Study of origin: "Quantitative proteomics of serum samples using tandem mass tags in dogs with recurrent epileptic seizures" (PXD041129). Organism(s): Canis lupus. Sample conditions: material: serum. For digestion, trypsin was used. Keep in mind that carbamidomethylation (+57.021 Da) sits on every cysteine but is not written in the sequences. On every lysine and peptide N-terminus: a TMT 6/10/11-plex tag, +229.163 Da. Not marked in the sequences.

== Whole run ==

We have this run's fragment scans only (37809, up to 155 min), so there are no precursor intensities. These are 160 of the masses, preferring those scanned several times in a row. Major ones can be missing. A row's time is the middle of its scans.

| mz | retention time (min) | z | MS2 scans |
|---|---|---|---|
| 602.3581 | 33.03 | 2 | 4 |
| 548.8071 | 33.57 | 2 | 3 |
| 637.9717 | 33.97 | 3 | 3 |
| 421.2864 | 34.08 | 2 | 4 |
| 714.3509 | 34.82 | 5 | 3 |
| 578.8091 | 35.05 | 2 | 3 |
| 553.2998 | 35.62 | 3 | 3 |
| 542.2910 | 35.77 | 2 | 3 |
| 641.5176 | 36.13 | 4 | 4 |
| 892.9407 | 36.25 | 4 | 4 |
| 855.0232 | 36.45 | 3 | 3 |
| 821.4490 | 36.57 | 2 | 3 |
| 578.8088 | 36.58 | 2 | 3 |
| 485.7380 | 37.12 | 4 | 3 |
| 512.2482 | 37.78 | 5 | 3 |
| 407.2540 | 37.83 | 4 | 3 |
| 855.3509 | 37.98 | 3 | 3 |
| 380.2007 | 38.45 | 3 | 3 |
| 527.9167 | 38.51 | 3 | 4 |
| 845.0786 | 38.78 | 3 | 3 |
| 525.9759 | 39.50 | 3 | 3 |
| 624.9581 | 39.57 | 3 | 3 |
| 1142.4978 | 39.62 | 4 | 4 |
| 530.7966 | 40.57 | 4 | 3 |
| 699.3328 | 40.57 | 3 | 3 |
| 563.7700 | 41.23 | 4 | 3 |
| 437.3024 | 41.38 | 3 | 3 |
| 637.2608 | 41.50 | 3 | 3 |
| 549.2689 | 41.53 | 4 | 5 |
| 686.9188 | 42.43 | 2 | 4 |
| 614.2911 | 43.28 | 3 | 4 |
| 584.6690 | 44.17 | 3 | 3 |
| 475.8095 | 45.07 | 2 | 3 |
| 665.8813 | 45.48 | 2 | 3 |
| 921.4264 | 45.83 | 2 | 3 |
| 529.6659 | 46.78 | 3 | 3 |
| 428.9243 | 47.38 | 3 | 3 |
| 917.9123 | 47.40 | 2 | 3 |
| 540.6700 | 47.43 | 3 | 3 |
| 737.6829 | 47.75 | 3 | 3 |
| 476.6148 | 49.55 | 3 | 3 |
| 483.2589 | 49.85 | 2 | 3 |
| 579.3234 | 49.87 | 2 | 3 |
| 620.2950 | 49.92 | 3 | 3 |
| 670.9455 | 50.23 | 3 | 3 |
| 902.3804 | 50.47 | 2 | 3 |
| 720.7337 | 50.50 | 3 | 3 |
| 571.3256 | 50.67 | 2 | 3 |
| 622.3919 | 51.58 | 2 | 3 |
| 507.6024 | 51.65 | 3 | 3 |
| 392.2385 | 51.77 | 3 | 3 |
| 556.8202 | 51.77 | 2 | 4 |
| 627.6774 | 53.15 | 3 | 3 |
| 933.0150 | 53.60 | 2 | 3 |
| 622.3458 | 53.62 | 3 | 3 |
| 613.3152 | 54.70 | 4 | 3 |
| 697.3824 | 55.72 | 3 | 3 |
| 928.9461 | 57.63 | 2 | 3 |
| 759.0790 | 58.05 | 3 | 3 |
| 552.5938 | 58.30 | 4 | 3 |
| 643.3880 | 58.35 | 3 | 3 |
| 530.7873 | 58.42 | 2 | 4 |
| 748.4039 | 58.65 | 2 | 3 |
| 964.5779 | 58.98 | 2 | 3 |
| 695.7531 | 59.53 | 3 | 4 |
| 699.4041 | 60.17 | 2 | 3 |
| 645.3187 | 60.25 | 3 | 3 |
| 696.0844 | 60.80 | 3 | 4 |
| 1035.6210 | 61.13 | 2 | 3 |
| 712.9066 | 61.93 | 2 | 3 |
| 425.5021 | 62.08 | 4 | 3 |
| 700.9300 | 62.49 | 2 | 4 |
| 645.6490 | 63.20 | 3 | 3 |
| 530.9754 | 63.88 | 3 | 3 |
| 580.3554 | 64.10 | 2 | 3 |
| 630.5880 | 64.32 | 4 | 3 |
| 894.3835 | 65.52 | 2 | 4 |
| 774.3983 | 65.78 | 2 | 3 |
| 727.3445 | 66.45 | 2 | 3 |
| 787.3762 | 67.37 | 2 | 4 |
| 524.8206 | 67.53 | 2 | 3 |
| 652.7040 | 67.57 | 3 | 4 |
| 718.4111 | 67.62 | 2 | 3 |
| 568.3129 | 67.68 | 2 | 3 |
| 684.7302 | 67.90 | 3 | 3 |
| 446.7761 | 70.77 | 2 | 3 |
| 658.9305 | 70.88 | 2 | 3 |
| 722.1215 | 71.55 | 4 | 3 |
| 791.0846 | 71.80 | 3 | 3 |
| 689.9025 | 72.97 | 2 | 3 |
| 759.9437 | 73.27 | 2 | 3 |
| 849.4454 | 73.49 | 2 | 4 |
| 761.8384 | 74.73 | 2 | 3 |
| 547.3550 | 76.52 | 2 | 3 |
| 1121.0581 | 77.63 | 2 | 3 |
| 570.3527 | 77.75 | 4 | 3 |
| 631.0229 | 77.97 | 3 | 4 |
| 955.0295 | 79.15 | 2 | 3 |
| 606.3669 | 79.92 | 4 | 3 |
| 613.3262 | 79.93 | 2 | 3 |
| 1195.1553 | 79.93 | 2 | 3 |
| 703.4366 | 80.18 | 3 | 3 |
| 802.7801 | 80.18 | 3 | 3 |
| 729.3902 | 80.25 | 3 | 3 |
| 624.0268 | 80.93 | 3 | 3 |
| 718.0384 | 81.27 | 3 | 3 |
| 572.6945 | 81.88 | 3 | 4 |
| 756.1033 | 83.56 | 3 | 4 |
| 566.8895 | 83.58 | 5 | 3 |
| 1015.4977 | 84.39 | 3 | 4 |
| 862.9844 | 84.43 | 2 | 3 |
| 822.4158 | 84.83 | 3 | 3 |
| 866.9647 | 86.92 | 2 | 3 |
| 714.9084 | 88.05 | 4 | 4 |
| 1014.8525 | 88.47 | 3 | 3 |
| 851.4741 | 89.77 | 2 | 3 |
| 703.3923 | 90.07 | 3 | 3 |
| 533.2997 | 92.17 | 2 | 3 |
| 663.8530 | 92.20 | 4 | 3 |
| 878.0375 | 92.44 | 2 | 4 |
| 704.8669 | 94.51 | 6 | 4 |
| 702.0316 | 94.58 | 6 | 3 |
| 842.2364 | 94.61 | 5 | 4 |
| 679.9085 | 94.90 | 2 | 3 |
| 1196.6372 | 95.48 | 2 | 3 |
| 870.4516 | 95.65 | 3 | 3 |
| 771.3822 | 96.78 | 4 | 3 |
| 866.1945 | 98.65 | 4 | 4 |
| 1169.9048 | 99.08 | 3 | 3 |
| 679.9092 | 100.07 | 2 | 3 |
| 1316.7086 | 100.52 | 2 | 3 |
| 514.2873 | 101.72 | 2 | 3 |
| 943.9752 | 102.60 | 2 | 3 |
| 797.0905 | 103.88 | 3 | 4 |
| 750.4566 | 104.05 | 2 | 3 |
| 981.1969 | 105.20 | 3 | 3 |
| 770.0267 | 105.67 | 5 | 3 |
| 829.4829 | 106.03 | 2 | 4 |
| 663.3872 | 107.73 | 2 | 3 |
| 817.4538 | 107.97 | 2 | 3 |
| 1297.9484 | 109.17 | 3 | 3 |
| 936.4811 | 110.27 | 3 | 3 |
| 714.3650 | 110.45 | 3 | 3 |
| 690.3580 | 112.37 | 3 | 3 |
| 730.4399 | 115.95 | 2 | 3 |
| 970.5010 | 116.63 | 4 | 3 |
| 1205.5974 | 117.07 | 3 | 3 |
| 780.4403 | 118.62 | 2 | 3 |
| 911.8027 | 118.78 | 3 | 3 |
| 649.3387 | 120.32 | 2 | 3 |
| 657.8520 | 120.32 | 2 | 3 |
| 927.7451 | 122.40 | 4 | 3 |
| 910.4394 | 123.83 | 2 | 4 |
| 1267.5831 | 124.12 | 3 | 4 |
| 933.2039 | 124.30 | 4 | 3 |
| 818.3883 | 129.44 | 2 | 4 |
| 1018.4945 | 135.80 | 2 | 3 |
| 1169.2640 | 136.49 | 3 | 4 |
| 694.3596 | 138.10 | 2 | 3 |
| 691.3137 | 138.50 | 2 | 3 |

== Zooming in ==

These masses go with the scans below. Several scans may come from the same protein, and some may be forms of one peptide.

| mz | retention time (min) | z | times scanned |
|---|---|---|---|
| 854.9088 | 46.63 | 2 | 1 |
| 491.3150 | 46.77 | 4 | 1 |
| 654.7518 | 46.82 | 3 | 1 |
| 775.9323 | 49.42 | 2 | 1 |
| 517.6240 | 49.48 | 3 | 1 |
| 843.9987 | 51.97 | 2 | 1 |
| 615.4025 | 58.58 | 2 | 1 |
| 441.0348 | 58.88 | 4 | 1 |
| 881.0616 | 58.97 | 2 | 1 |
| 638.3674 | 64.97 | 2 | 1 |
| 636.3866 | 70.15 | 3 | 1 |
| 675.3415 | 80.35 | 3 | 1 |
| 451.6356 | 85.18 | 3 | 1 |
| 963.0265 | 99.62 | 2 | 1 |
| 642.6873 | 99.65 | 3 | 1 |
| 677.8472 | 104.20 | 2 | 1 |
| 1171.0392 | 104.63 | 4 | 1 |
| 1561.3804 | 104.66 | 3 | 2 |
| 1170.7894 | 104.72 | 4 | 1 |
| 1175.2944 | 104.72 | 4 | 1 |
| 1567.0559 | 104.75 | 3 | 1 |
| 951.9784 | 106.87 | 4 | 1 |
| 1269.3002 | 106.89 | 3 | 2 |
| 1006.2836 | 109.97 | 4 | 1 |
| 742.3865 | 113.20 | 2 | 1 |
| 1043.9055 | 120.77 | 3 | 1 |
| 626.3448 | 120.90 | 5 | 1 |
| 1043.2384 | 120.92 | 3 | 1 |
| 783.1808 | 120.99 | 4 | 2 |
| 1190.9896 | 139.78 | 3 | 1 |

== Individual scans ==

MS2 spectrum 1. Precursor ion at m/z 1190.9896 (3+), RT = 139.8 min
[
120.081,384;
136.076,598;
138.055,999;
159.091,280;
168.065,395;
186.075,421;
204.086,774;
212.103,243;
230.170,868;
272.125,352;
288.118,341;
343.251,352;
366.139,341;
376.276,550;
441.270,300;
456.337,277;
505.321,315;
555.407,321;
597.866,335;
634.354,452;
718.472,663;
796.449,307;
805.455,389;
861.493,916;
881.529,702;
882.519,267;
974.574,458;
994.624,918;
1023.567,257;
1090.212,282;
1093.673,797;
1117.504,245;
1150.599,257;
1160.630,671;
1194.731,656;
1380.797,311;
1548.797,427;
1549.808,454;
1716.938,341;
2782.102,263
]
Rank 1: LLVYYIVTGEQTAELVSDSVWLNIEEK with an M+1 precursor (99%)
Ion assignments: imm Y = 136.076; imm W = 159.091; intact tag = 230.170; internal TGE = 288.118; b1 = 343.251; y1 = 376.276; b2 = 456.337; y2 = 505.321; b3 = 555.407; y3 = 634.354; b4 = 718.472; y5 = 861.493; b5 = 881.529; y6 = 974.574; b6 = 994.624; b7 = 1093.673; y7 = 1160.630; b8 = 1194.731; b10 = 1380.797; y11 = 1548.797; y11 iso1 = 1549.808

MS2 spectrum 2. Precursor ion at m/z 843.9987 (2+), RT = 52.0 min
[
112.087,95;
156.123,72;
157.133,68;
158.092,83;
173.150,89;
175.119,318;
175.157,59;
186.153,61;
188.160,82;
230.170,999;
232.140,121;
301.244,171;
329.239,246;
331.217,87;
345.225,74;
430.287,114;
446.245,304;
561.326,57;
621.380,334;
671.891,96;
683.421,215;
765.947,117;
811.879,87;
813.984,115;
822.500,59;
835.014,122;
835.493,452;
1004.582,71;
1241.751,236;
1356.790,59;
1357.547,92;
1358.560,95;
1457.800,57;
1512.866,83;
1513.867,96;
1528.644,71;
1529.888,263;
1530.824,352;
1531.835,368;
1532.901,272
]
Rank 1: TDSNKPLQLGR (99%)
Ion assignments: imm R-NH3 = 112.087; y1-NH3 = 158.092; y1 = 175.119; intact tag = 230.170; y2 = 232.140; b1 = 331.217; y3 = 345.225; b2 = 446.245; y9++ = 621.380; b8++ = 671.891; y6 = 683.421; precursor-NH3++ = 835.493; b5 = 1004.582; y9 = 1241.751; y10 = 1356.790

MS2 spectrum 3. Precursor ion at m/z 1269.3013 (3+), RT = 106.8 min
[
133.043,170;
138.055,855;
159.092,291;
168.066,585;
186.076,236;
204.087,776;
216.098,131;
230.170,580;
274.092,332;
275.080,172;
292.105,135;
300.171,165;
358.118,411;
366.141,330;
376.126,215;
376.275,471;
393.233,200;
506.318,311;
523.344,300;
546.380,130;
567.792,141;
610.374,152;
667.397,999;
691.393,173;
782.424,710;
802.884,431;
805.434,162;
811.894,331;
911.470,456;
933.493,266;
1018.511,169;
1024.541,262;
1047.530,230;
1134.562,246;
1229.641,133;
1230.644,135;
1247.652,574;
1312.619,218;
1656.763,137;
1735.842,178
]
Rank 1: YIGQNQNSICNTLLWLTENCQLEN(deam)GSFK with an M+2 precursor (90%)
Ion assignments: imm C(cam) = 133.043; imm W = 159.092; internal NT = 216.098; intact tag = 230.170; internal CN = 275.080; internal LW = 300.171; internal CNT-H2O = 358.118; internal CNT = 376.126; y1 = 376.275; b1 = 393.233; b2 = 506.318; y2 = 523.344; y8-H2O++ = 567.792; y3 = 610.374; y4 = 667.397; b4 = 691.393; y5 = 782.424; b5 = 805.434; y6 = 911.470; b6 = 933.493; y7 = 1024.541; b7 = 1047.530; b8 = 1134.562; b9-H2O = 1229.641; b9-NH3 = 1230.644; b9 = 1247.652; y9 = 1312.619; y12 = 1656.763; b13 = 1735.842

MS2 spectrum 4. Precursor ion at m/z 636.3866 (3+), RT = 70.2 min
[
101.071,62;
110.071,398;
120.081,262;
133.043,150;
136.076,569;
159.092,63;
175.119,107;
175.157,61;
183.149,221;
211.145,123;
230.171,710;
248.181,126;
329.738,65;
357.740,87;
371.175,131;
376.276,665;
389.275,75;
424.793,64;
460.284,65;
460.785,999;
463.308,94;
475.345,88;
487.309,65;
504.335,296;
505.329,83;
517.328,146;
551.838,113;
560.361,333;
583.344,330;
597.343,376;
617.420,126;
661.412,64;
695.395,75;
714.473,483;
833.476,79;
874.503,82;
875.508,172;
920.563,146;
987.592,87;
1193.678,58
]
Rank 1: KAFDLCPLQK (99%)
Ion assignments: imm Q = 101.071; imm F = 120.081; imm C(cam) = 133.043; internal PL-CO = 183.149; internal PL = 211.145; intact tag = 230.171; b2++ = 329.738; y4++ = 357.740; internal LCP = 371.175; y1 = 376.276; b4++ = 460.785; y2-NH3 = 487.309; y2 = 504.335; b5++ = 517.328; b6++ = 597.343; y3 = 617.420; y4 = 714.473; y5 = 874.503; b4 = 920.563; y6 = 987.592; b6 = 1193.678

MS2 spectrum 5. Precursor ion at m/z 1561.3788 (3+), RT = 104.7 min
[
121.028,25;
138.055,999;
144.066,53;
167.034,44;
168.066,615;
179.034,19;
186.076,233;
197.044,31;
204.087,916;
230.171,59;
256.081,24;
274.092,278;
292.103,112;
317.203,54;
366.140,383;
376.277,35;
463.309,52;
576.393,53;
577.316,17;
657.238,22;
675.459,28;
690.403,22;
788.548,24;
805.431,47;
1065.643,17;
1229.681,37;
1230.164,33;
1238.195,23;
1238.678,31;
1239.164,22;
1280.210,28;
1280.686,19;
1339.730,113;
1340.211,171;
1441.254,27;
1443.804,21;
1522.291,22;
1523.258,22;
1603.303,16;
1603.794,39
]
Rank 1: SPYIDN(HexNAc4Hex5NeuAc2)ITNYNYLVLSK with an M+2 precursor (90%)
Ion assignments: oxonium HexNAc fragment = 138.055; oxonium HexNAc fragment = 144.066; oxonium HexNAc-2H2O = 168.066; oxonium HexNAc-H2O = 186.076; oxonium HexNAc = 204.087; intact tag = 230.171; oxonium NeuAc-H2O = 274.092; oxonium NeuAc = 292.103; b1 = 317.203; oxonium HexHexNAc = 366.140; y1 = 376.277; y2 = 463.309; y3 = 576.393; b3 = 577.316; oxonium HexHexNAcNeuAc = 657.238; y4 = 675.459; b4 = 690.403; y5 = 788.548; b5 = 805.431; y7 = 1065.643; Y1++ = 1339.730; Y2++ = 1441.254; y10 = 1443.804; Y3++ = 1522.291; Y4++ = 1603.303; Y4++ iso1 = 1603.794

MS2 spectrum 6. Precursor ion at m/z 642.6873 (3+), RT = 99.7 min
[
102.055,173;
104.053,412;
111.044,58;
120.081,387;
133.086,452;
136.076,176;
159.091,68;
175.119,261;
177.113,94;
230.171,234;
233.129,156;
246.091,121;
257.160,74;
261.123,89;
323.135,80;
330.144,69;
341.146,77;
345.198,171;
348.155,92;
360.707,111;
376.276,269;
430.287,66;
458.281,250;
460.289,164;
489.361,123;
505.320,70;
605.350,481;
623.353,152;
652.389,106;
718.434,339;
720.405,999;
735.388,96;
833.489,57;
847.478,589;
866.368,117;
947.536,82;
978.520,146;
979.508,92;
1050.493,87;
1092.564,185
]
Rank 1: DIFLEMNIPYSVVR with an M+1 precursor (99%)
Ion assignments: imm E = 102.055; imm M = 104.053; imm F = 120.081; imm Y = 136.076; y1 = 175.119; intact tag = 230.171; internal PY-CO = 233.129; internal MN = 246.091; y2-NH3 = 257.160; internal PY = 261.123; internal PYS-H2O = 330.144; b1 = 345.198; internal PYS = 348.155; y6++ = 360.707; a2 = 430.287; b2 = 458.281; y4 = 460.289; b3 = 605.350; y5 = 623.353; b4 = 718.434; y6 = 720.405; y7 = 833.489; b5 = 847.478; y8 = 947.536; b6 = 978.520; b7 = 1092.564

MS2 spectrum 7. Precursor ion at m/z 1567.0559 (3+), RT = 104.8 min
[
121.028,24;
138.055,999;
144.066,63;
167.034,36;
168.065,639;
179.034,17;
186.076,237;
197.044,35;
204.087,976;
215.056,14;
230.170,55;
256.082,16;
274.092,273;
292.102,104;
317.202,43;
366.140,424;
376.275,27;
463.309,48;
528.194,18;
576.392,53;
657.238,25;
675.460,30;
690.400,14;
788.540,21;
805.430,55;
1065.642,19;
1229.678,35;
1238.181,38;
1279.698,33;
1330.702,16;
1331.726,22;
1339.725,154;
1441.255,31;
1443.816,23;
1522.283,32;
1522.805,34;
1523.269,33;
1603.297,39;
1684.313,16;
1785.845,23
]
Rank 1: SPYIDNITNYNYLVLSK carrying about 2223 Da of N-glycan of unsettled composition, taking the precursor as the M+1 isotope peak (90%)
Ion assignments: oxonium HexNAc fragment = 138.055; oxonium HexNAc fragment = 144.066; oxonium HexNAc-2H2O = 168.065; oxonium HexNAc-H2O = 186.076; oxonium HexNAc = 204.087; intact tag = 230.170; b1 = 317.202; oxonium HexHexNAc = 366.140; y1 = 376.275; y2 = 463.309; oxonium Hex2HexNAc = 528.194; y3 = 576.392; y4 = 675.460; b4 = 690.400; y5 = 788.540; b5 = 805.430; y7 = 1065.642; Y0++ = 1238.181; Y1++ = 1339.725; Y2++ = 1441.255; y10 = 1443.816; Y3++ = 1522.283; Y4++ = 1603.297; Y5++ = 1684.313

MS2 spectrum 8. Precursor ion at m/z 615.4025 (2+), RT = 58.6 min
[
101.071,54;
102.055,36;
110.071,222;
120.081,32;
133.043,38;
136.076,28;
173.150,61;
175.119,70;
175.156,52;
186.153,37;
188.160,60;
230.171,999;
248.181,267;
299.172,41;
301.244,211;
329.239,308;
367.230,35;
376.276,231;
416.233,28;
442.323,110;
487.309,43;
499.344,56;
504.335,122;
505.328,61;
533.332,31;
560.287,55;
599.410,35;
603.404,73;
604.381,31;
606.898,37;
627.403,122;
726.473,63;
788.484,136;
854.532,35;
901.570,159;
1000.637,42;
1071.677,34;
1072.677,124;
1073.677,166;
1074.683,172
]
Rank 1: VLGQVQK (99%)
Ion assignments: imm Q = 101.071; intact tag = 230.171; internal LGQ = 299.172; a1 = 301.244; b1 = 329.239; y1 = 376.276; b2 = 442.323; y2-NH3 = 487.309; b3 = 499.344; y2 = 504.335; a4 = 599.410; y3 = 603.404; b4 = 627.403; b5 = 726.473; y5 = 788.484; b6 = 854.532; y6 = 901.570

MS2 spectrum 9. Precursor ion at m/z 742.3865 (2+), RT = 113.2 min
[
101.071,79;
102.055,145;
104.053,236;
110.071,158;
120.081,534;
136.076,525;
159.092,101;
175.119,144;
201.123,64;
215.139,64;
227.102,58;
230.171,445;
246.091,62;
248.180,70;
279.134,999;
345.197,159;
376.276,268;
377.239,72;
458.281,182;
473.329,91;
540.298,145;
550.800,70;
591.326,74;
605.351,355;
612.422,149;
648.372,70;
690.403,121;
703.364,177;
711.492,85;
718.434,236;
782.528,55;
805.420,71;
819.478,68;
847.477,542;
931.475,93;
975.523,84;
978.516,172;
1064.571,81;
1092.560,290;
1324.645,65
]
Rank 1: DIFLEMNIPY (99%)
Ion assignments: imm E = 102.055; imm M = 104.053; imm F = 120.081; imm Y = 136.076; intact tag = 230.171; internal MN = 246.091; y2 = 279.134; b1 = 345.197; b2 = 458.281; b3 = 605.351; b4 = 718.434; a5 = 819.478; b5 = 847.477; b6 = 978.516; a7 = 1064.571; b7 = 1092.560

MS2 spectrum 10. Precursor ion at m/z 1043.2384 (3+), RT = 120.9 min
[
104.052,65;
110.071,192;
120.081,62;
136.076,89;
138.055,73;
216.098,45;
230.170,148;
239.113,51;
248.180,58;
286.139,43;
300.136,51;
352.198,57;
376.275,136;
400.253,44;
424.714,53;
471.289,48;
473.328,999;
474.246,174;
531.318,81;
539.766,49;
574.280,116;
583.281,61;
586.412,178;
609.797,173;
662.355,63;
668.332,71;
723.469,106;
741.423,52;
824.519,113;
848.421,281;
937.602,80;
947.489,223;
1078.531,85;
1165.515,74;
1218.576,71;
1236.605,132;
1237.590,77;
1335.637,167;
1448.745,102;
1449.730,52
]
Rank 1: GMLMGEVMSAVLSQEGIDILTHLPK (99%)
Ion assignments: imm M = 104.052; imm H = 110.071; internal SQ = 216.098; intact tag = 230.170; internal TH = 239.113; internal GEV = 286.139; internal LTH = 352.198; y1 = 376.275; y2 = 473.328; b3 = 531.318; y3 = 586.412; b4 = 662.355; y4 = 723.469; y5 = 824.519; b6 = 848.421; y6 = 937.602; b7 = 947.489; b8 = 1078.531; b10-H2O = 1218.576; b10 = 1236.605; b12 = 1448.745

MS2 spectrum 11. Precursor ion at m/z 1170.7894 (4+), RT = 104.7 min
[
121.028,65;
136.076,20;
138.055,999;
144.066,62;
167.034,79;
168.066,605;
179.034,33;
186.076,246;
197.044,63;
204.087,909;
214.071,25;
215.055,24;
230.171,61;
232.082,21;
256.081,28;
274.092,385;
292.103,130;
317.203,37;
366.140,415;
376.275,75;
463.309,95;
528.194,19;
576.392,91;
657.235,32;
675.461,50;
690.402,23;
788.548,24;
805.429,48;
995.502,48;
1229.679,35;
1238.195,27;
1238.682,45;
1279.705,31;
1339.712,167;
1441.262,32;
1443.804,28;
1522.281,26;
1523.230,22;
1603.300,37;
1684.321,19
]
Rank 1: SPYIDN(HexNAc4Hex5NeuAc2)ITNYNYLVLSK (90%)
Ion assignments: imm Y = 136.076; oxonium HexNAc fragment = 138.055; oxonium HexNAc fragment = 144.066; oxonium HexNAc-2H2O = 168.066; oxonium HexNAc-H2O = 186.076; oxonium HexNAc = 204.087; intact tag = 230.171; oxonium NeuAc-H2O = 274.092; oxonium NeuAc = 292.103; b1 = 317.203; oxonium HexHexNAc = 366.140; y1 = 376.275; y2 = 463.309; oxonium Hex2HexNAc = 528.194; y3 = 576.392; oxonium HexHexNAcNeuAc = 657.235; y4 = 675.461; b4 = 690.402; y5 = 788.548; b5 = 805.429; Y1++ = 1339.712; Y2++ = 1441.262; y10 = 1443.804; Y3++ = 1522.281; Y4++ = 1603.300

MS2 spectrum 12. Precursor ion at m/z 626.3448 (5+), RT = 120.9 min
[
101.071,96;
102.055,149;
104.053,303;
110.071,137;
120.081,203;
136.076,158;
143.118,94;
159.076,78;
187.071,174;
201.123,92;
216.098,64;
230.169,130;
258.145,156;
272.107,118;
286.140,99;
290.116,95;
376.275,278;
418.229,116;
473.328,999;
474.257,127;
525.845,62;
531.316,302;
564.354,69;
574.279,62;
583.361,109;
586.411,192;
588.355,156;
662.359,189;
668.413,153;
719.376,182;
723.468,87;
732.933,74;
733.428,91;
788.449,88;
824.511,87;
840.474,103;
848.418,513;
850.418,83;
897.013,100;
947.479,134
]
Same neutral mass as scan 10, in a different charge state and at about the same time. The peaks in common include scan 10's b4, b6, b7, y1, y2, y3, y4 and y5.
Rank 1: GMLMGEVMSAVLSQEGIDILTHLPK (99%)
Ion assignments: imm Q = 101.071; imm E = 102.055; imm M = 104.053; imm H = 110.071; internal SA = 159.076; internal GE = 187.071; internal LS = 201.123; internal SQ = 216.098; intact tag = 230.169; internal SAV = 258.145; internal MSA-H2O = 272.107; internal GEV = 286.140; internal MSA = 290.116; y1 = 376.275; b2 = 418.229; y2 = 473.328; y7++ = 525.845; b3 = 531.316; y8++ = 583.361; y3 = 586.411; b4 = 662.359; y10++ = 668.413; b5 = 719.376; y4 = 723.468; y11++ = 732.933; y12-NH3++ = 788.449; y5 = 824.511; y13++ = 840.474; b6 = 848.418; y14++ = 897.013; b7 = 947.479

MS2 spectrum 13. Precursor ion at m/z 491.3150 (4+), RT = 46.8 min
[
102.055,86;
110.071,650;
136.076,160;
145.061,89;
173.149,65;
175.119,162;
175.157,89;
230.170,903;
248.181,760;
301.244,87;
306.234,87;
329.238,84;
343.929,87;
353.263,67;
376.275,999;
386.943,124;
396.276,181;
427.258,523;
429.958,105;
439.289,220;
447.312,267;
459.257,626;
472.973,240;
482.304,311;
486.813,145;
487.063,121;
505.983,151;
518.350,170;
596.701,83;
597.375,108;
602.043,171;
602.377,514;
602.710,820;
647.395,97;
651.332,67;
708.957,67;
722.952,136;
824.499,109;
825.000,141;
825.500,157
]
Rank 1: KKIEEEAAK (99%)
Ion assignments: imm E = 102.055; intact tag = 230.170; b3+++ = 353.263; y1 = 376.275; b4+++ = 396.276; b5+++ = 439.289; y2 = 447.312; b6+++ = 482.304; precursor-H2O++++ = 486.813; precursor-NH3++++ = 487.063; b7+++ = 505.983; y3 = 518.350; y4 = 647.395; b6++ = 722.952

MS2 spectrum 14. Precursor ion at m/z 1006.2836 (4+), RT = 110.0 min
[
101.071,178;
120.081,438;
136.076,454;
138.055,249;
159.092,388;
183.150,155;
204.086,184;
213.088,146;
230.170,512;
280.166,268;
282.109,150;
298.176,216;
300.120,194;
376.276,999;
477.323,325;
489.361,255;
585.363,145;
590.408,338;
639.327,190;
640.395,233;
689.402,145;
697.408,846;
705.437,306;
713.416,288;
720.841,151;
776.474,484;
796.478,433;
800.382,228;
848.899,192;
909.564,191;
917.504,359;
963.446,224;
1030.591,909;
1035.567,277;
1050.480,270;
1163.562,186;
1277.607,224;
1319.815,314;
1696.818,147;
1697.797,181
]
Rank 1: NQLQFGLPDSLTTWEIQGVGISDSGICVADTLK with an M+1 precursor (90%)
Ion assignments: imm Q = 101.071; imm F = 120.081; imm W = 159.092; internal PD = 213.088; intact tag = 230.170; internal PDS-H2O = 282.109; internal PDS = 300.120; y1 = 376.276; y2 = 489.361; y3 = 590.408; y4 = 705.437; b4 = 713.416; y5 = 776.474; b6 = 917.504; b7 = 1030.591; y7 = 1035.567

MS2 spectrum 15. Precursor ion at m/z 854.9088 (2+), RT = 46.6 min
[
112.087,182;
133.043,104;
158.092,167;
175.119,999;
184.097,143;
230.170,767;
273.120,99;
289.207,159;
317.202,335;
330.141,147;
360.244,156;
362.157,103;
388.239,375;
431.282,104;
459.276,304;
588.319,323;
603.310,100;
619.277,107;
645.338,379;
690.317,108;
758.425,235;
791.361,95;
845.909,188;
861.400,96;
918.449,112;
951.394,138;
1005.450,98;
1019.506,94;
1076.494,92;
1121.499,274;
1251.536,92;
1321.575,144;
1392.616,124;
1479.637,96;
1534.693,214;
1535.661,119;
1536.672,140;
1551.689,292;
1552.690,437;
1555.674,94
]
Rank 1: SAAEGICTAGGSAGDR (99%)
Ion assignments: imm R-NH3 = 112.087; imm C(cam) = 133.043; y1-NH3 = 158.092; y1 = 175.119; intact tag = 230.170; y2-NH3 = 273.120; a1 = 289.207; b1 = 317.202; y3-NH3 = 330.141; a2 = 360.244; b2 = 388.239; a3 = 431.282; b3 = 459.276; b4 = 588.319; y7 = 619.277; b5 = 645.338; y8 = 690.317; b6 = 758.425; y9 = 791.361; precursor-H2O++ = 845.909; b7 = 918.449; y10 = 951.394; b8 = 1019.506; y12 = 1121.499; y14 = 1321.575; y15 = 1392.616; b15 = 1534.693

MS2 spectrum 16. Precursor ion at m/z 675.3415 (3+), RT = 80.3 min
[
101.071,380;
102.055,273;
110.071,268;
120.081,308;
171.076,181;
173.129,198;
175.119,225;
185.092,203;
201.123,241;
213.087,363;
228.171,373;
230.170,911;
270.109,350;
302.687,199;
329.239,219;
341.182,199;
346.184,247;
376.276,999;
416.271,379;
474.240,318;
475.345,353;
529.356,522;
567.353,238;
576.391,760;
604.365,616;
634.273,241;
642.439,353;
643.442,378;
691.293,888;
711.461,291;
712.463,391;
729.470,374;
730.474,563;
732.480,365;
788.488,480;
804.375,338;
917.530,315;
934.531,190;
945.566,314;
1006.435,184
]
Rank 1: VFQALETSDLGCGAGGGR (99%)
Ion assignments: imm Q = 101.071; imm E = 102.055; imm F = 120.081; y1 = 175.119; intact tag = 230.170; b1 = 329.239; y4 = 346.184; y6 = 474.240; b3 = 604.365; y7 = 634.273; y8 = 691.293; b5 = 788.488; y9 = 804.375; b6 = 917.530; y11 = 1006.435

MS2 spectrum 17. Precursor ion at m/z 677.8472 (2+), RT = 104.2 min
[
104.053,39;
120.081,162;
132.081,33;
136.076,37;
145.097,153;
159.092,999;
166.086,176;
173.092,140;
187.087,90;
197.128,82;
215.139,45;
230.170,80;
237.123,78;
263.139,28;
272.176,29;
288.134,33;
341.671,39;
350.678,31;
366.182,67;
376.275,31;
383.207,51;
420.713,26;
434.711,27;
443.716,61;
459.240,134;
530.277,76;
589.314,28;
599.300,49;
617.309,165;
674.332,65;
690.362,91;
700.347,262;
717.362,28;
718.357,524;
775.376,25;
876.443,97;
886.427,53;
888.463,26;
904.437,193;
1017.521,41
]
Rank 1: GGDASTWLTAF (99%)
Ion assignments: imm F = 120.081; internal TA-CO = 145.097; imm W = 159.092; y1 = 166.086; internal TA = 173.092; internal LT-H2O = 197.128; internal LT = 215.139; intact tag = 230.170; y2 = 237.123; internal TW = 288.134; b3 = 459.240; b4 = 530.277; a5 = 589.314; b5-H2O = 599.300; b5 = 617.309; a6 = 690.362; b6-H2O = 700.347; b6 = 718.357; a7 = 876.443; b7-H2O = 886.427; b7 = 904.437; b8 = 1017.521

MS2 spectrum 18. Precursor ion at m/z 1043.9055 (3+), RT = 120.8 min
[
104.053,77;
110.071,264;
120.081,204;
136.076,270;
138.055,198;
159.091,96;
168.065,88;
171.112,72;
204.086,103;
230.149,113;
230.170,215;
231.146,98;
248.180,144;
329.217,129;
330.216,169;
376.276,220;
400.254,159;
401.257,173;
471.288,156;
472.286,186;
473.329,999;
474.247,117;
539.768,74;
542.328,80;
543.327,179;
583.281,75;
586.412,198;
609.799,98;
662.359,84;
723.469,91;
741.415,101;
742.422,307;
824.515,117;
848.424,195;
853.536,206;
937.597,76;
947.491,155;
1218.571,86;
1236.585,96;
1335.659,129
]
Rank 1: GMLMGEVMSAVLSQEGIDILTHLPK with an M+2 precursor (90%)
Ion assignments: imm M = 104.053; imm H = 110.071; internal AV = 171.112; intact tag = 230.170; y1 = 376.276; y2 = 473.329; y3 = 586.412; b4 = 662.359; y4 = 723.469; y5 = 824.515; b6 = 848.424; y6 = 937.597; b7 = 947.491; b10-H2O = 1218.571; b10 = 1236.585; b11 = 1335.659

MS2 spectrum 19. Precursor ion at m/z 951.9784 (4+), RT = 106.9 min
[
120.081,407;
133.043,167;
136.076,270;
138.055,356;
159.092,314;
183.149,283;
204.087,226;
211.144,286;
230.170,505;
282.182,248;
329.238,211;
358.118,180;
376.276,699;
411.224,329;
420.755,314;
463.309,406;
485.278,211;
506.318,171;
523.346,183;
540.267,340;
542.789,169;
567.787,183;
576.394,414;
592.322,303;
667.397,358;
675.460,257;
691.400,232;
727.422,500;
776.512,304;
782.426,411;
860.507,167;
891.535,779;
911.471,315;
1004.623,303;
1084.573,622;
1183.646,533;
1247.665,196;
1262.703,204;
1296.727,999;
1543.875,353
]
Rank 1: YIGQNQNSICNTLLWLTENCQLEN(deam)GSFK with an M+1 precursor (90%)
Ion assignments: imm F = 120.081; imm C(cam) = 133.043; imm Y = 136.076; imm W = 159.092; intact tag = 230.170; y1 = 376.276; b2 = 506.318; y2 = 523.346; y4 = 667.397; b4 = 691.400; y5 = 782.426; y6 = 911.471; b9 = 1247.665

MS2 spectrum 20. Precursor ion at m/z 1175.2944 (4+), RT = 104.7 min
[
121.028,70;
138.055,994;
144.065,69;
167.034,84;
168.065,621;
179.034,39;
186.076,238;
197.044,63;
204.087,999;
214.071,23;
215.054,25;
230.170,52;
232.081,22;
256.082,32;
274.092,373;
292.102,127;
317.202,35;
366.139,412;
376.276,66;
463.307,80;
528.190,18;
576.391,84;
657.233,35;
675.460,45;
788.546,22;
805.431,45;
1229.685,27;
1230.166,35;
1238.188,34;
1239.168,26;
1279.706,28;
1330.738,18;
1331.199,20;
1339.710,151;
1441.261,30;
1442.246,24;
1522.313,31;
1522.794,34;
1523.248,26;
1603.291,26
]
Rank 1: SPYIDNITNYNYLVLSK plus an N-glycan near 2223 Da; its composition is open (90%)
Ion assignments: oxonium HexNAc fragment = 138.055; oxonium HexNAc fragment = 144.065; oxonium HexNAc-2H2O = 168.065; oxonium HexNAc-H2O = 186.076; oxonium HexNAc = 204.087; intact tag = 230.170; b1 = 317.202; oxonium HexHexNAc = 366.139; y1 = 376.276; y2 = 463.307; oxonium Hex2HexNAc = 528.190; y3 = 576.391; y4 = 675.460; y5 = 788.546; b5 = 805.431; Y0++ = 1238.188; Y1++ = 1339.710; Y2++ = 1441.261

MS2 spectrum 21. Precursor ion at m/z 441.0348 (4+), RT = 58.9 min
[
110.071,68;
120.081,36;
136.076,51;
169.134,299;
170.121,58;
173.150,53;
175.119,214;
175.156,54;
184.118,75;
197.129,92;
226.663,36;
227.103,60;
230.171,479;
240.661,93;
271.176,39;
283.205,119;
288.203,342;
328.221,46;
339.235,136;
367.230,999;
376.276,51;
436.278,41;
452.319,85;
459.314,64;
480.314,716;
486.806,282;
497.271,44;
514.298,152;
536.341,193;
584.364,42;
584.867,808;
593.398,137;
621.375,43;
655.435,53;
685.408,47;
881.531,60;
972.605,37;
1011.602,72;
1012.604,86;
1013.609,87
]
Rank 1: HLLPVTKPEIR (99%)
Ion assignments: imm H = 110.071; internal PV-CO = 169.134; y1 = 175.119; b1++ = 184.118; internal PV = 197.129; internal PE = 227.103; intact tag = 230.171; b2++ = 240.661; y2-NH3 = 271.176; y2 = 288.203; a1 = 339.235; b1 = 367.230; y5++ = 436.278; a2 = 452.319; internal TK = 459.314; b2 = 480.314; y6++ = 486.806; y4-NH3 = 497.271; y4 = 514.298; y7++ = 536.341; internal KPE = 584.364; y8++ = 584.867; b3 = 593.398; internal PVTK = 655.435; internal TKPE = 685.408; internal PVTKPE = 881.531; y6 = 972.605

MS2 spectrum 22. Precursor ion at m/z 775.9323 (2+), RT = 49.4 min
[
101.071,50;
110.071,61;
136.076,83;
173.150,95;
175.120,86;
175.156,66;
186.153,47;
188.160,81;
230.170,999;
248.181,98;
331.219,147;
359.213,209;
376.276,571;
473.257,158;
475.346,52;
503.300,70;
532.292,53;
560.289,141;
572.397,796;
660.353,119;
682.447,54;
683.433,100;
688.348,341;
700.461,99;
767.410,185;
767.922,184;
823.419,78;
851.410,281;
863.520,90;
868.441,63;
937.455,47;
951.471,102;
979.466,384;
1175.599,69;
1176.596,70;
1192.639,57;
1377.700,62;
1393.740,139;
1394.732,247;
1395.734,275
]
Rank 1: ENSQYQPVK (99%)
Ion assignments: imm Q = 101.071; imm Y = 136.076; intact tag = 230.170; a1 = 331.219; b1 = 359.213; y1 = 376.276; b2 = 473.257; y2 = 475.346; a3 = 532.292; b3 = 560.289; y3 = 572.397; a4 = 660.353; y4-H2O = 682.447; y4-NH3 = 683.433; b4 = 688.348; y4 = 700.461; a5 = 823.419; b5 = 851.410; y5 = 863.520; a6 = 951.471; b6 = 979.466; b8 = 1175.599; b8 iso1 = 1176.596

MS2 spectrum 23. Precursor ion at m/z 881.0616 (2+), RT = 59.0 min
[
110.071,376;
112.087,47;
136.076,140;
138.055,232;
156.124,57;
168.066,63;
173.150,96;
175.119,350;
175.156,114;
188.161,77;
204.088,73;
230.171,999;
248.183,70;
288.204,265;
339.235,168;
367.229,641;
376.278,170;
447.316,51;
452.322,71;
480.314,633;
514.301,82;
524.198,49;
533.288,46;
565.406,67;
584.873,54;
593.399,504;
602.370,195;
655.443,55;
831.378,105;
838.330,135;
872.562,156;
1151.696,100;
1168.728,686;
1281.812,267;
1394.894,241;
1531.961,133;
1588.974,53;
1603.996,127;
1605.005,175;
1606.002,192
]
Same neutral mass as scan 21, in a different charge state and at about the same time. Shared peaks include scan 21's b1, b2, b3, y1, y2, y4 and y8++.
Rank 1: HLLPVTKPEIR (99%)
Ion assignments: imm H = 110.071; imm R-NH3 = 112.087; y1 = 175.119; intact tag = 230.171; y2 = 288.204; a1 = 339.235; b1 = 367.229; a2 = 452.322; b2 = 480.314; y4 = 514.301; a3 = 565.406; y8++ = 584.873; b3 = 593.399; y8-NH3 = 1151.696; y8 = 1168.728; y9 = 1281.812; y10 = 1394.894

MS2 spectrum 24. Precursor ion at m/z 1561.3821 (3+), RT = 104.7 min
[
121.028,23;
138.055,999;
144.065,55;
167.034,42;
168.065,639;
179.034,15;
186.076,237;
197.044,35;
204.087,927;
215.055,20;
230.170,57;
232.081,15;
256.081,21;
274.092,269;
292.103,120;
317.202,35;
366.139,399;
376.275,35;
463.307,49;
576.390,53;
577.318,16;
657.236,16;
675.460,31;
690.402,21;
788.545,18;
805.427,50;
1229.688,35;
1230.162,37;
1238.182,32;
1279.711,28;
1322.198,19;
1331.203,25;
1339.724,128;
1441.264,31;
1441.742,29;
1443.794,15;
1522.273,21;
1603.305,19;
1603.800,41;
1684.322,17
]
Rank 1: SPYIDN(HexNAc4Hex5NeuAc2)ITNYNYLVLSK with an M+2 precursor (90%)
Ion assignments: oxonium HexNAc fragment = 138.055; oxonium HexNAc fragment = 144.065; oxonium HexNAc-2H2O = 168.065; oxonium HexNAc-H2O = 186.076; oxonium HexNAc = 204.087; intact tag = 230.170; oxonium NeuAc-H2O = 274.092; oxonium NeuAc = 292.103; b1 = 317.202; oxonium HexHexNAc = 366.139; y1 = 376.275; y2 = 463.307; y3 = 576.390; b3 = 577.318; oxonium HexHexNAcNeuAc = 657.236; y4 = 675.460; b4 = 690.402; y5 = 788.545; b5 = 805.427; Y0++ = 1238.182; Y1++ = 1339.724; Y2++ = 1441.264; y10 = 1443.794; Y3++ = 1522.273; Y4++ = 1603.305; Y4++ iso1 = 1603.800

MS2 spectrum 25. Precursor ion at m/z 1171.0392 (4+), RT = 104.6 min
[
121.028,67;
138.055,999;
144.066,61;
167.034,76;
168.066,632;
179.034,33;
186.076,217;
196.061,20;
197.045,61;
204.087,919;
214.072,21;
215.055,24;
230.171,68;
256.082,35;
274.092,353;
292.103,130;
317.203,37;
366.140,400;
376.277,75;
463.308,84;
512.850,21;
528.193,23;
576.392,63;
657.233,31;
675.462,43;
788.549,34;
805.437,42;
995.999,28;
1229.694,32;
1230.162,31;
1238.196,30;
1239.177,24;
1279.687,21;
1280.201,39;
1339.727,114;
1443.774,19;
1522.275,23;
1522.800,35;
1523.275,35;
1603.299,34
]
Rank 1: SPYIDN(HexNAc4Hex5NeuAc2)ITNYNYLVLSK with an M+1 precursor (90%)
Ion assignments: oxonium HexNAc fragment = 138.055; oxonium HexNAc fragment = 144.066; oxonium HexNAc-2H2O = 168.066; oxonium HexNAc-H2O = 186.076; oxonium HexNAc = 204.087; intact tag = 230.171; oxonium NeuAc-H2O = 274.092; oxonium NeuAc = 292.103; b1 = 317.203; oxonium HexHexNAc = 366.140; y1 = 376.277; y2 = 463.308; oxonium Hex2HexNAc = 528.193; y3 = 576.392; oxonium HexHexNAcNeuAc = 657.233; y4 = 675.462; y5 = 788.549; b5 = 805.437; Y0++ = 1238.196; Y1++ = 1339.727; Y3++ = 1522.275; Y4++ = 1603.299

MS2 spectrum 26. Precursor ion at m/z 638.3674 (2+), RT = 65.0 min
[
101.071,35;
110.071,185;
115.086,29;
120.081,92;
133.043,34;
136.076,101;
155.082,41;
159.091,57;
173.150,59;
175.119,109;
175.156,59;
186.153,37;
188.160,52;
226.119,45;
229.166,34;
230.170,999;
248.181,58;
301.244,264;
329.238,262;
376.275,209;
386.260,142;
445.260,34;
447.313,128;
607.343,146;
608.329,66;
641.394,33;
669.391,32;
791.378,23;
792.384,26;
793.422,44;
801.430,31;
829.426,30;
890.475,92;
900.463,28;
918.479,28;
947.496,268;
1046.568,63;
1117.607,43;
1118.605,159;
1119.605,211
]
Rank 1: VGPWCAK (99%)
Ion assignments: imm C(cam) = 133.043; imm W = 159.091; intact tag = 230.170; a1 = 301.244; b1 = 329.238; y1 = 376.275; b2 = 386.260; y2 = 447.313; y3 = 607.343; a4 = 641.394; b4 = 669.391; y4 = 793.422; a5 = 801.430; b5 = 829.426; y5 = 890.475; b6 = 900.463; y6 = 947.496

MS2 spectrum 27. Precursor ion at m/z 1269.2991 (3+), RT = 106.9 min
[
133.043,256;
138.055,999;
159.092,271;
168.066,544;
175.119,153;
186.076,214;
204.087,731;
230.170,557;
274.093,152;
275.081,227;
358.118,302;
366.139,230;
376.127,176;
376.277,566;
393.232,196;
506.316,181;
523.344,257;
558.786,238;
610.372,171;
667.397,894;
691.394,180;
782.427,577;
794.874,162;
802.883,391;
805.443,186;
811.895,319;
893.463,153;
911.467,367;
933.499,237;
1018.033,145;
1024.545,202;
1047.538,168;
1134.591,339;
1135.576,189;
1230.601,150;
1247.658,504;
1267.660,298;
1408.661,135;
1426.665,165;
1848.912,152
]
Rank 1: YIGQNQNSICNTLLWLTENCQLEN(deam)GSFK with an M+2 precursor (90%)
Ion assignments: imm C(cam) = 133.043; imm W = 159.092; intact tag = 230.170; internal CN = 275.081; internal CNT-H2O = 358.118; internal CNT = 376.127; y1 = 376.277; b1 = 393.232; b2 = 506.316; y2 = 523.344; y3 = 610.372; y4 = 667.397; b4 = 691.394; y5 = 782.427; b5 = 805.443; y6-H2O = 893.463; y6 = 911.467; b6 = 933.499; y7 = 1024.545; b7 = 1047.538; b8 = 1134.591; y8-NH3 = 1135.576; b9 = 1247.658; y10-H2O = 1408.661; y10 = 1426.665; b14 = 1848.912

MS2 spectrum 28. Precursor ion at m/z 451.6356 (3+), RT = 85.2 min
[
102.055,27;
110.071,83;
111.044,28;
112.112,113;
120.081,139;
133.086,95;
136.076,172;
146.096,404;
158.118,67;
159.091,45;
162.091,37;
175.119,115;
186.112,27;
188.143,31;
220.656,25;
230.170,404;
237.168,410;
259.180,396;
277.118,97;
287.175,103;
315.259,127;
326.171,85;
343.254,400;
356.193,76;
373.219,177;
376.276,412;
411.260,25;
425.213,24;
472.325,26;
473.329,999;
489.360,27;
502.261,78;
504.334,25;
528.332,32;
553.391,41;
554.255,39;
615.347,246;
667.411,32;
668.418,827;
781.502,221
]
Rank 1: IPLDLVPK (99%)
Ion assignments: intact tag = 230.170; y2++ = 237.168; a1 = 315.259; internal PLD = 326.171; b1 = 343.254; y1 = 376.276; y2 = 473.329; b3 = 553.391; b4 = 668.418; b5 = 781.502

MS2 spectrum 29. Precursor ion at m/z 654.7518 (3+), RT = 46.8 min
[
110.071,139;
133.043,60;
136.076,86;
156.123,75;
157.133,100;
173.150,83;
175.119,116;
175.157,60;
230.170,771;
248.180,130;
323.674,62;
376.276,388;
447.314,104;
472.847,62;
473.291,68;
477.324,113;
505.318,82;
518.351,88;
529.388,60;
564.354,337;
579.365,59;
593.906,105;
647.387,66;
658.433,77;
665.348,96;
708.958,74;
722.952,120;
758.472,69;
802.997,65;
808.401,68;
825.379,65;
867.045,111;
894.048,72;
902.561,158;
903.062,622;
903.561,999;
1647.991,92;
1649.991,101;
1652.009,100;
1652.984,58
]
Same neutral mass as scan 13, in a different charge state and at about the same time. Shared peaks include scan 13's b6++, y1, y2, y3 and y4.
Rank 1: KKIEEEAAK (99%)
Ion assignments: intact tag = 230.170; y1 = 376.276; y2 = 447.314; b2++ = 472.847; y3 = 518.351; b3++ = 529.388; b4++ = 593.906; y4 = 647.387; b5++ = 658.433; b6++ = 722.952; b7++ = 758.472

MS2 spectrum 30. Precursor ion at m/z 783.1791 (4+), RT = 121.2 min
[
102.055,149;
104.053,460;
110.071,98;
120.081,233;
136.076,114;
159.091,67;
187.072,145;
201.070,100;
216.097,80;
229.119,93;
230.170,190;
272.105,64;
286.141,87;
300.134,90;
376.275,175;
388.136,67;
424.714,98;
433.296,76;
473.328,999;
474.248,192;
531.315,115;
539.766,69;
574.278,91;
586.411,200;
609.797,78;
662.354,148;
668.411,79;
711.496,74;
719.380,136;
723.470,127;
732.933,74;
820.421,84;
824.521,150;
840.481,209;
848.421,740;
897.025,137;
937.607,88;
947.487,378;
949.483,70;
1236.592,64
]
Rank 1: GMLMGEVMSAVLSQEGIDILTHLPK with an M+2 precursor (99%)
Ion assignments: imm E = 102.055; imm M = 104.053; imm H = 110.071; internal GE = 187.072; internal SQ = 216.097; internal EV = 229.119; intact tag = 230.170; internal GEV = 286.141; y1 = 376.275; y2 = 473.328; b3 = 531.315; y3 = 586.411; b4 = 662.354; y10++ = 668.411; b5 = 719.380; y4 = 723.470; y11++ = 732.933; a6 = 820.421; y5 = 824.521; y13++ = 840.481; b6 = 848.421; y14++ = 897.025; y6 = 937.607; b7 = 947.487; b10 = 1236.592

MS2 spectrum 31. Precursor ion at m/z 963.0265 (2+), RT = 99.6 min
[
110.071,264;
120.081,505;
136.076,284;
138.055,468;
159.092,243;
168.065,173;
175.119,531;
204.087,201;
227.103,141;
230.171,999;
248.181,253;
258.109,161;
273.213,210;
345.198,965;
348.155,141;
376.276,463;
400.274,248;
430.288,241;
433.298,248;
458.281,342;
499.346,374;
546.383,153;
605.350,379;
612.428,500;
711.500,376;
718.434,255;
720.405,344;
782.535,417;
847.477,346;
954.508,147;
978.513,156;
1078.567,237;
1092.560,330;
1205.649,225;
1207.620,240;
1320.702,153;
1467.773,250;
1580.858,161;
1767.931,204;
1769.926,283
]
Compared with scan 9, the neutral mass is about 441.28 Da heavier. Recurring here: that scan's b1, b2, b3, b4, b5, b6 and b7. Moved by the same mass: scan 9's y2 to 720.405 (y6 here).
Rank 1: DIFLEMNIPYSVVR (99%)
Ion assignments: imm F = 120.081; imm Y = 136.076; y1 = 175.119; intact tag = 230.171; b1 = 345.198; internal PYS = 348.155; a2 = 430.288; b2 = 458.281; b3 = 605.350; b4 = 718.434; y6 = 720.405; b5 = 847.477; precursor-NH3++ = 954.508; b6 = 978.513; y9 = 1078.567; b7 = 1092.560; b8 = 1205.649; y10 = 1207.620; y11 = 1320.702; y12 = 1467.773; y13 = 1580.858

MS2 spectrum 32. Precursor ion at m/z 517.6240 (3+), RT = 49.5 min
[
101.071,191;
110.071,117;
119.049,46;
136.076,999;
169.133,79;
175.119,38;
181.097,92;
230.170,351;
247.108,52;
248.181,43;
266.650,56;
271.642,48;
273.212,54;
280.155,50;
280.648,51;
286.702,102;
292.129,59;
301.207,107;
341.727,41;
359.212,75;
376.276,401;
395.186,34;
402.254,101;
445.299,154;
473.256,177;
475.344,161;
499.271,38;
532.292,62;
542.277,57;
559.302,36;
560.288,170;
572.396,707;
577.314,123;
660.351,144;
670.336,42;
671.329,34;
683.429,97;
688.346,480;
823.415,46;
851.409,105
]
Same neutral mass as scan 22, in a different charge state and at about the same time. Recurring here: scan 22's b1, b2, b3, b4, b5, y1, y2 and y3.
Rank 1: ENSQYQPVK (99%)
Ion assignments: imm Q = 101.071; imm Y = 136.076; intact tag = 230.170; y3++ = 286.702; internal QY = 292.129; b1 = 359.212; y1 = 376.276; b2 = 473.256; y2 = 475.344; a3 = 532.292; b3-H2O = 542.277; b3 = 560.288; y3 = 572.396; a4 = 660.351; b4-H2O = 670.336; y4-NH3 = 683.429; b4 = 688.346; a5 = 823.415; b5 = 851.409

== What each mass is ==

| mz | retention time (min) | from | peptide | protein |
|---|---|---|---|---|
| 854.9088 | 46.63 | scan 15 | SAAEGICTAGGSAGDR | Complement C5 (A0A8I3NVC1) |
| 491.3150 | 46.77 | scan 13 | KKIEEEAAK | Complement C5 (A0A8I3NVC1) |
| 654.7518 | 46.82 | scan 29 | KKIEEEAAK | Complement C5 (A0A8I3NVC1) |
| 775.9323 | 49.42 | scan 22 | ENSQYQPVK | Complement C5 (A0A8I3NVC1) |
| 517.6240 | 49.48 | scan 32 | ENSQYQPVK | Complement C5 (A0A8I3NVC1) |
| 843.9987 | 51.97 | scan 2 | TDSNKPLQLGR | Complement C5 (A0A8I3NVC1) |
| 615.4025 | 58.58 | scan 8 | VLGQVQK | Complement C5 (A0A8I3NVC1) |
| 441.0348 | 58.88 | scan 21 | HLLPVTKPEIR | Complement C5 (A0A8I3NVC1) |
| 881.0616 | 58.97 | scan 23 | HLLPVTKPEIR | Complement C5 (A0A8I3NVC1) |
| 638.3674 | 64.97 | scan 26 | VGPWCAK | Complement C5 (A0A8I3NVC1) |
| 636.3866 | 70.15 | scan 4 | KAFDLCPLQK | Complement C5 (A0A8I3NVC1) |
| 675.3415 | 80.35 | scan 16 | VFQALETSDLGCGAGGGR | Complement C5 (A0A8I3NVC1) |
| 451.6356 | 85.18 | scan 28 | IPLDLVPK | Complement C5 (A0A8I3NVC1) |
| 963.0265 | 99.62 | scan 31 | DIFLEMNIPYSVVR | Complement C5 (A0A8I3NVC1) |
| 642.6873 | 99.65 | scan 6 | DIFLEMNIPYSVVR with an M+1 precursor | Complement C5 (A0A8I3NVC1) |
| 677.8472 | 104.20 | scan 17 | GGDASTWLTAF | Complement C5 (A0A8I3NVC1) |
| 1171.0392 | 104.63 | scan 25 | SPYIDN(HexNAc4Hex5NeuAc2)ITNYNYLVLSK with an M+1 precursor | Complement C5 (A0A8I3NVC1) |
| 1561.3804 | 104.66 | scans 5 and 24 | SPYIDN(HexNAc4Hex5NeuAc2)ITNYNYLVLSK with an M+2 precursor | Complement C5 (A0A8I3NVC1) |
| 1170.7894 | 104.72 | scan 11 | SPYIDN(HexNAc4Hex5NeuAc2)ITNYNYLVLSK | Complement C5 (A0A8I3NVC1) |
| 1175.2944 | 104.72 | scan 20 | SPYIDNITNYNYLVLSK with an N-glycan of about 2223 Da, composition not settled | Complement C5 (A0A8I3NVC1) |
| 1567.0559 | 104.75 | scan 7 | SPYIDNITNYNYLVLSK plus an N-glycan near 2223 Da; its composition is open, taking the precursor as the M+1 isotope peak | Complement C5 (A0A8I3NVC1) |
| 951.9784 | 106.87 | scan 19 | YIGQNQNSICNTLLWLTENCQLEN(deam)GSFK with an M+1 precursor | Complement C5 (A0A8I3NVC1) |
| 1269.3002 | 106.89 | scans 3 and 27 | YIGQNQNSICNTLLWLTENCQLEN(deam)GSFK with an M+2 precursor | Complement C5 (A0A8I3NVC1) |
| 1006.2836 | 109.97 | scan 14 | NQLQFGLPDSLTTWEIQGVGISDSGICVADTLK with an M+1 precursor | Complement C5 (A0A8I3NVC1) |
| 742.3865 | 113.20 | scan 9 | DIFLEMNIPY | Complement C5 (A0A8I3NVC1) |
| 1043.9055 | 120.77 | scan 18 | GMLMGEVMSAVLSQEGIDILTHLPK with an M+2 precursor | Complement C5 (A0A8I3NVC1) |
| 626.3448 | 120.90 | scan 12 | GMLMGEVMSAVLSQEGIDILTHLPK | Complement C5 (A0A8I3NVC1) |
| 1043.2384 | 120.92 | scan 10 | GMLMGEVMSAVLSQEGIDILTHLPK | Complement C5 (A0A8I3NVC1) |
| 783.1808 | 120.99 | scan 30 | GMLMGEVMSAVLSQEGIDILTHLPK with an M+2 precursor | Complement C5 (A0A8I3NVC1) |
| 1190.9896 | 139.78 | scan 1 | LLVYYIVTGEQTAELVSDSVWLNIEEK with an M+1 precursor | Complement C5 (A0A8I3NVC1) |

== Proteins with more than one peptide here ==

- Scans 1, 2, 3, 4, 5, 6, 7, 8, 9, 10, 11, 12, 13, 14, 15, 16, 17, 18, 19, 20, 21, 22, 23, 24, 25, 26, 27, 28, 29, 30, 31 and 32: 18 peptides of Complement C5 (C5, A0A8I3NVC1). These scans cover residues 490-506, 540-566, 623-640, 681-689, 720-726, 740-750, 755-765, 784-816, 822-835, 860-875, 963-970, 981-1005, 1071-1081, 1085-1128 and 1154-1163 of its 1680 residues.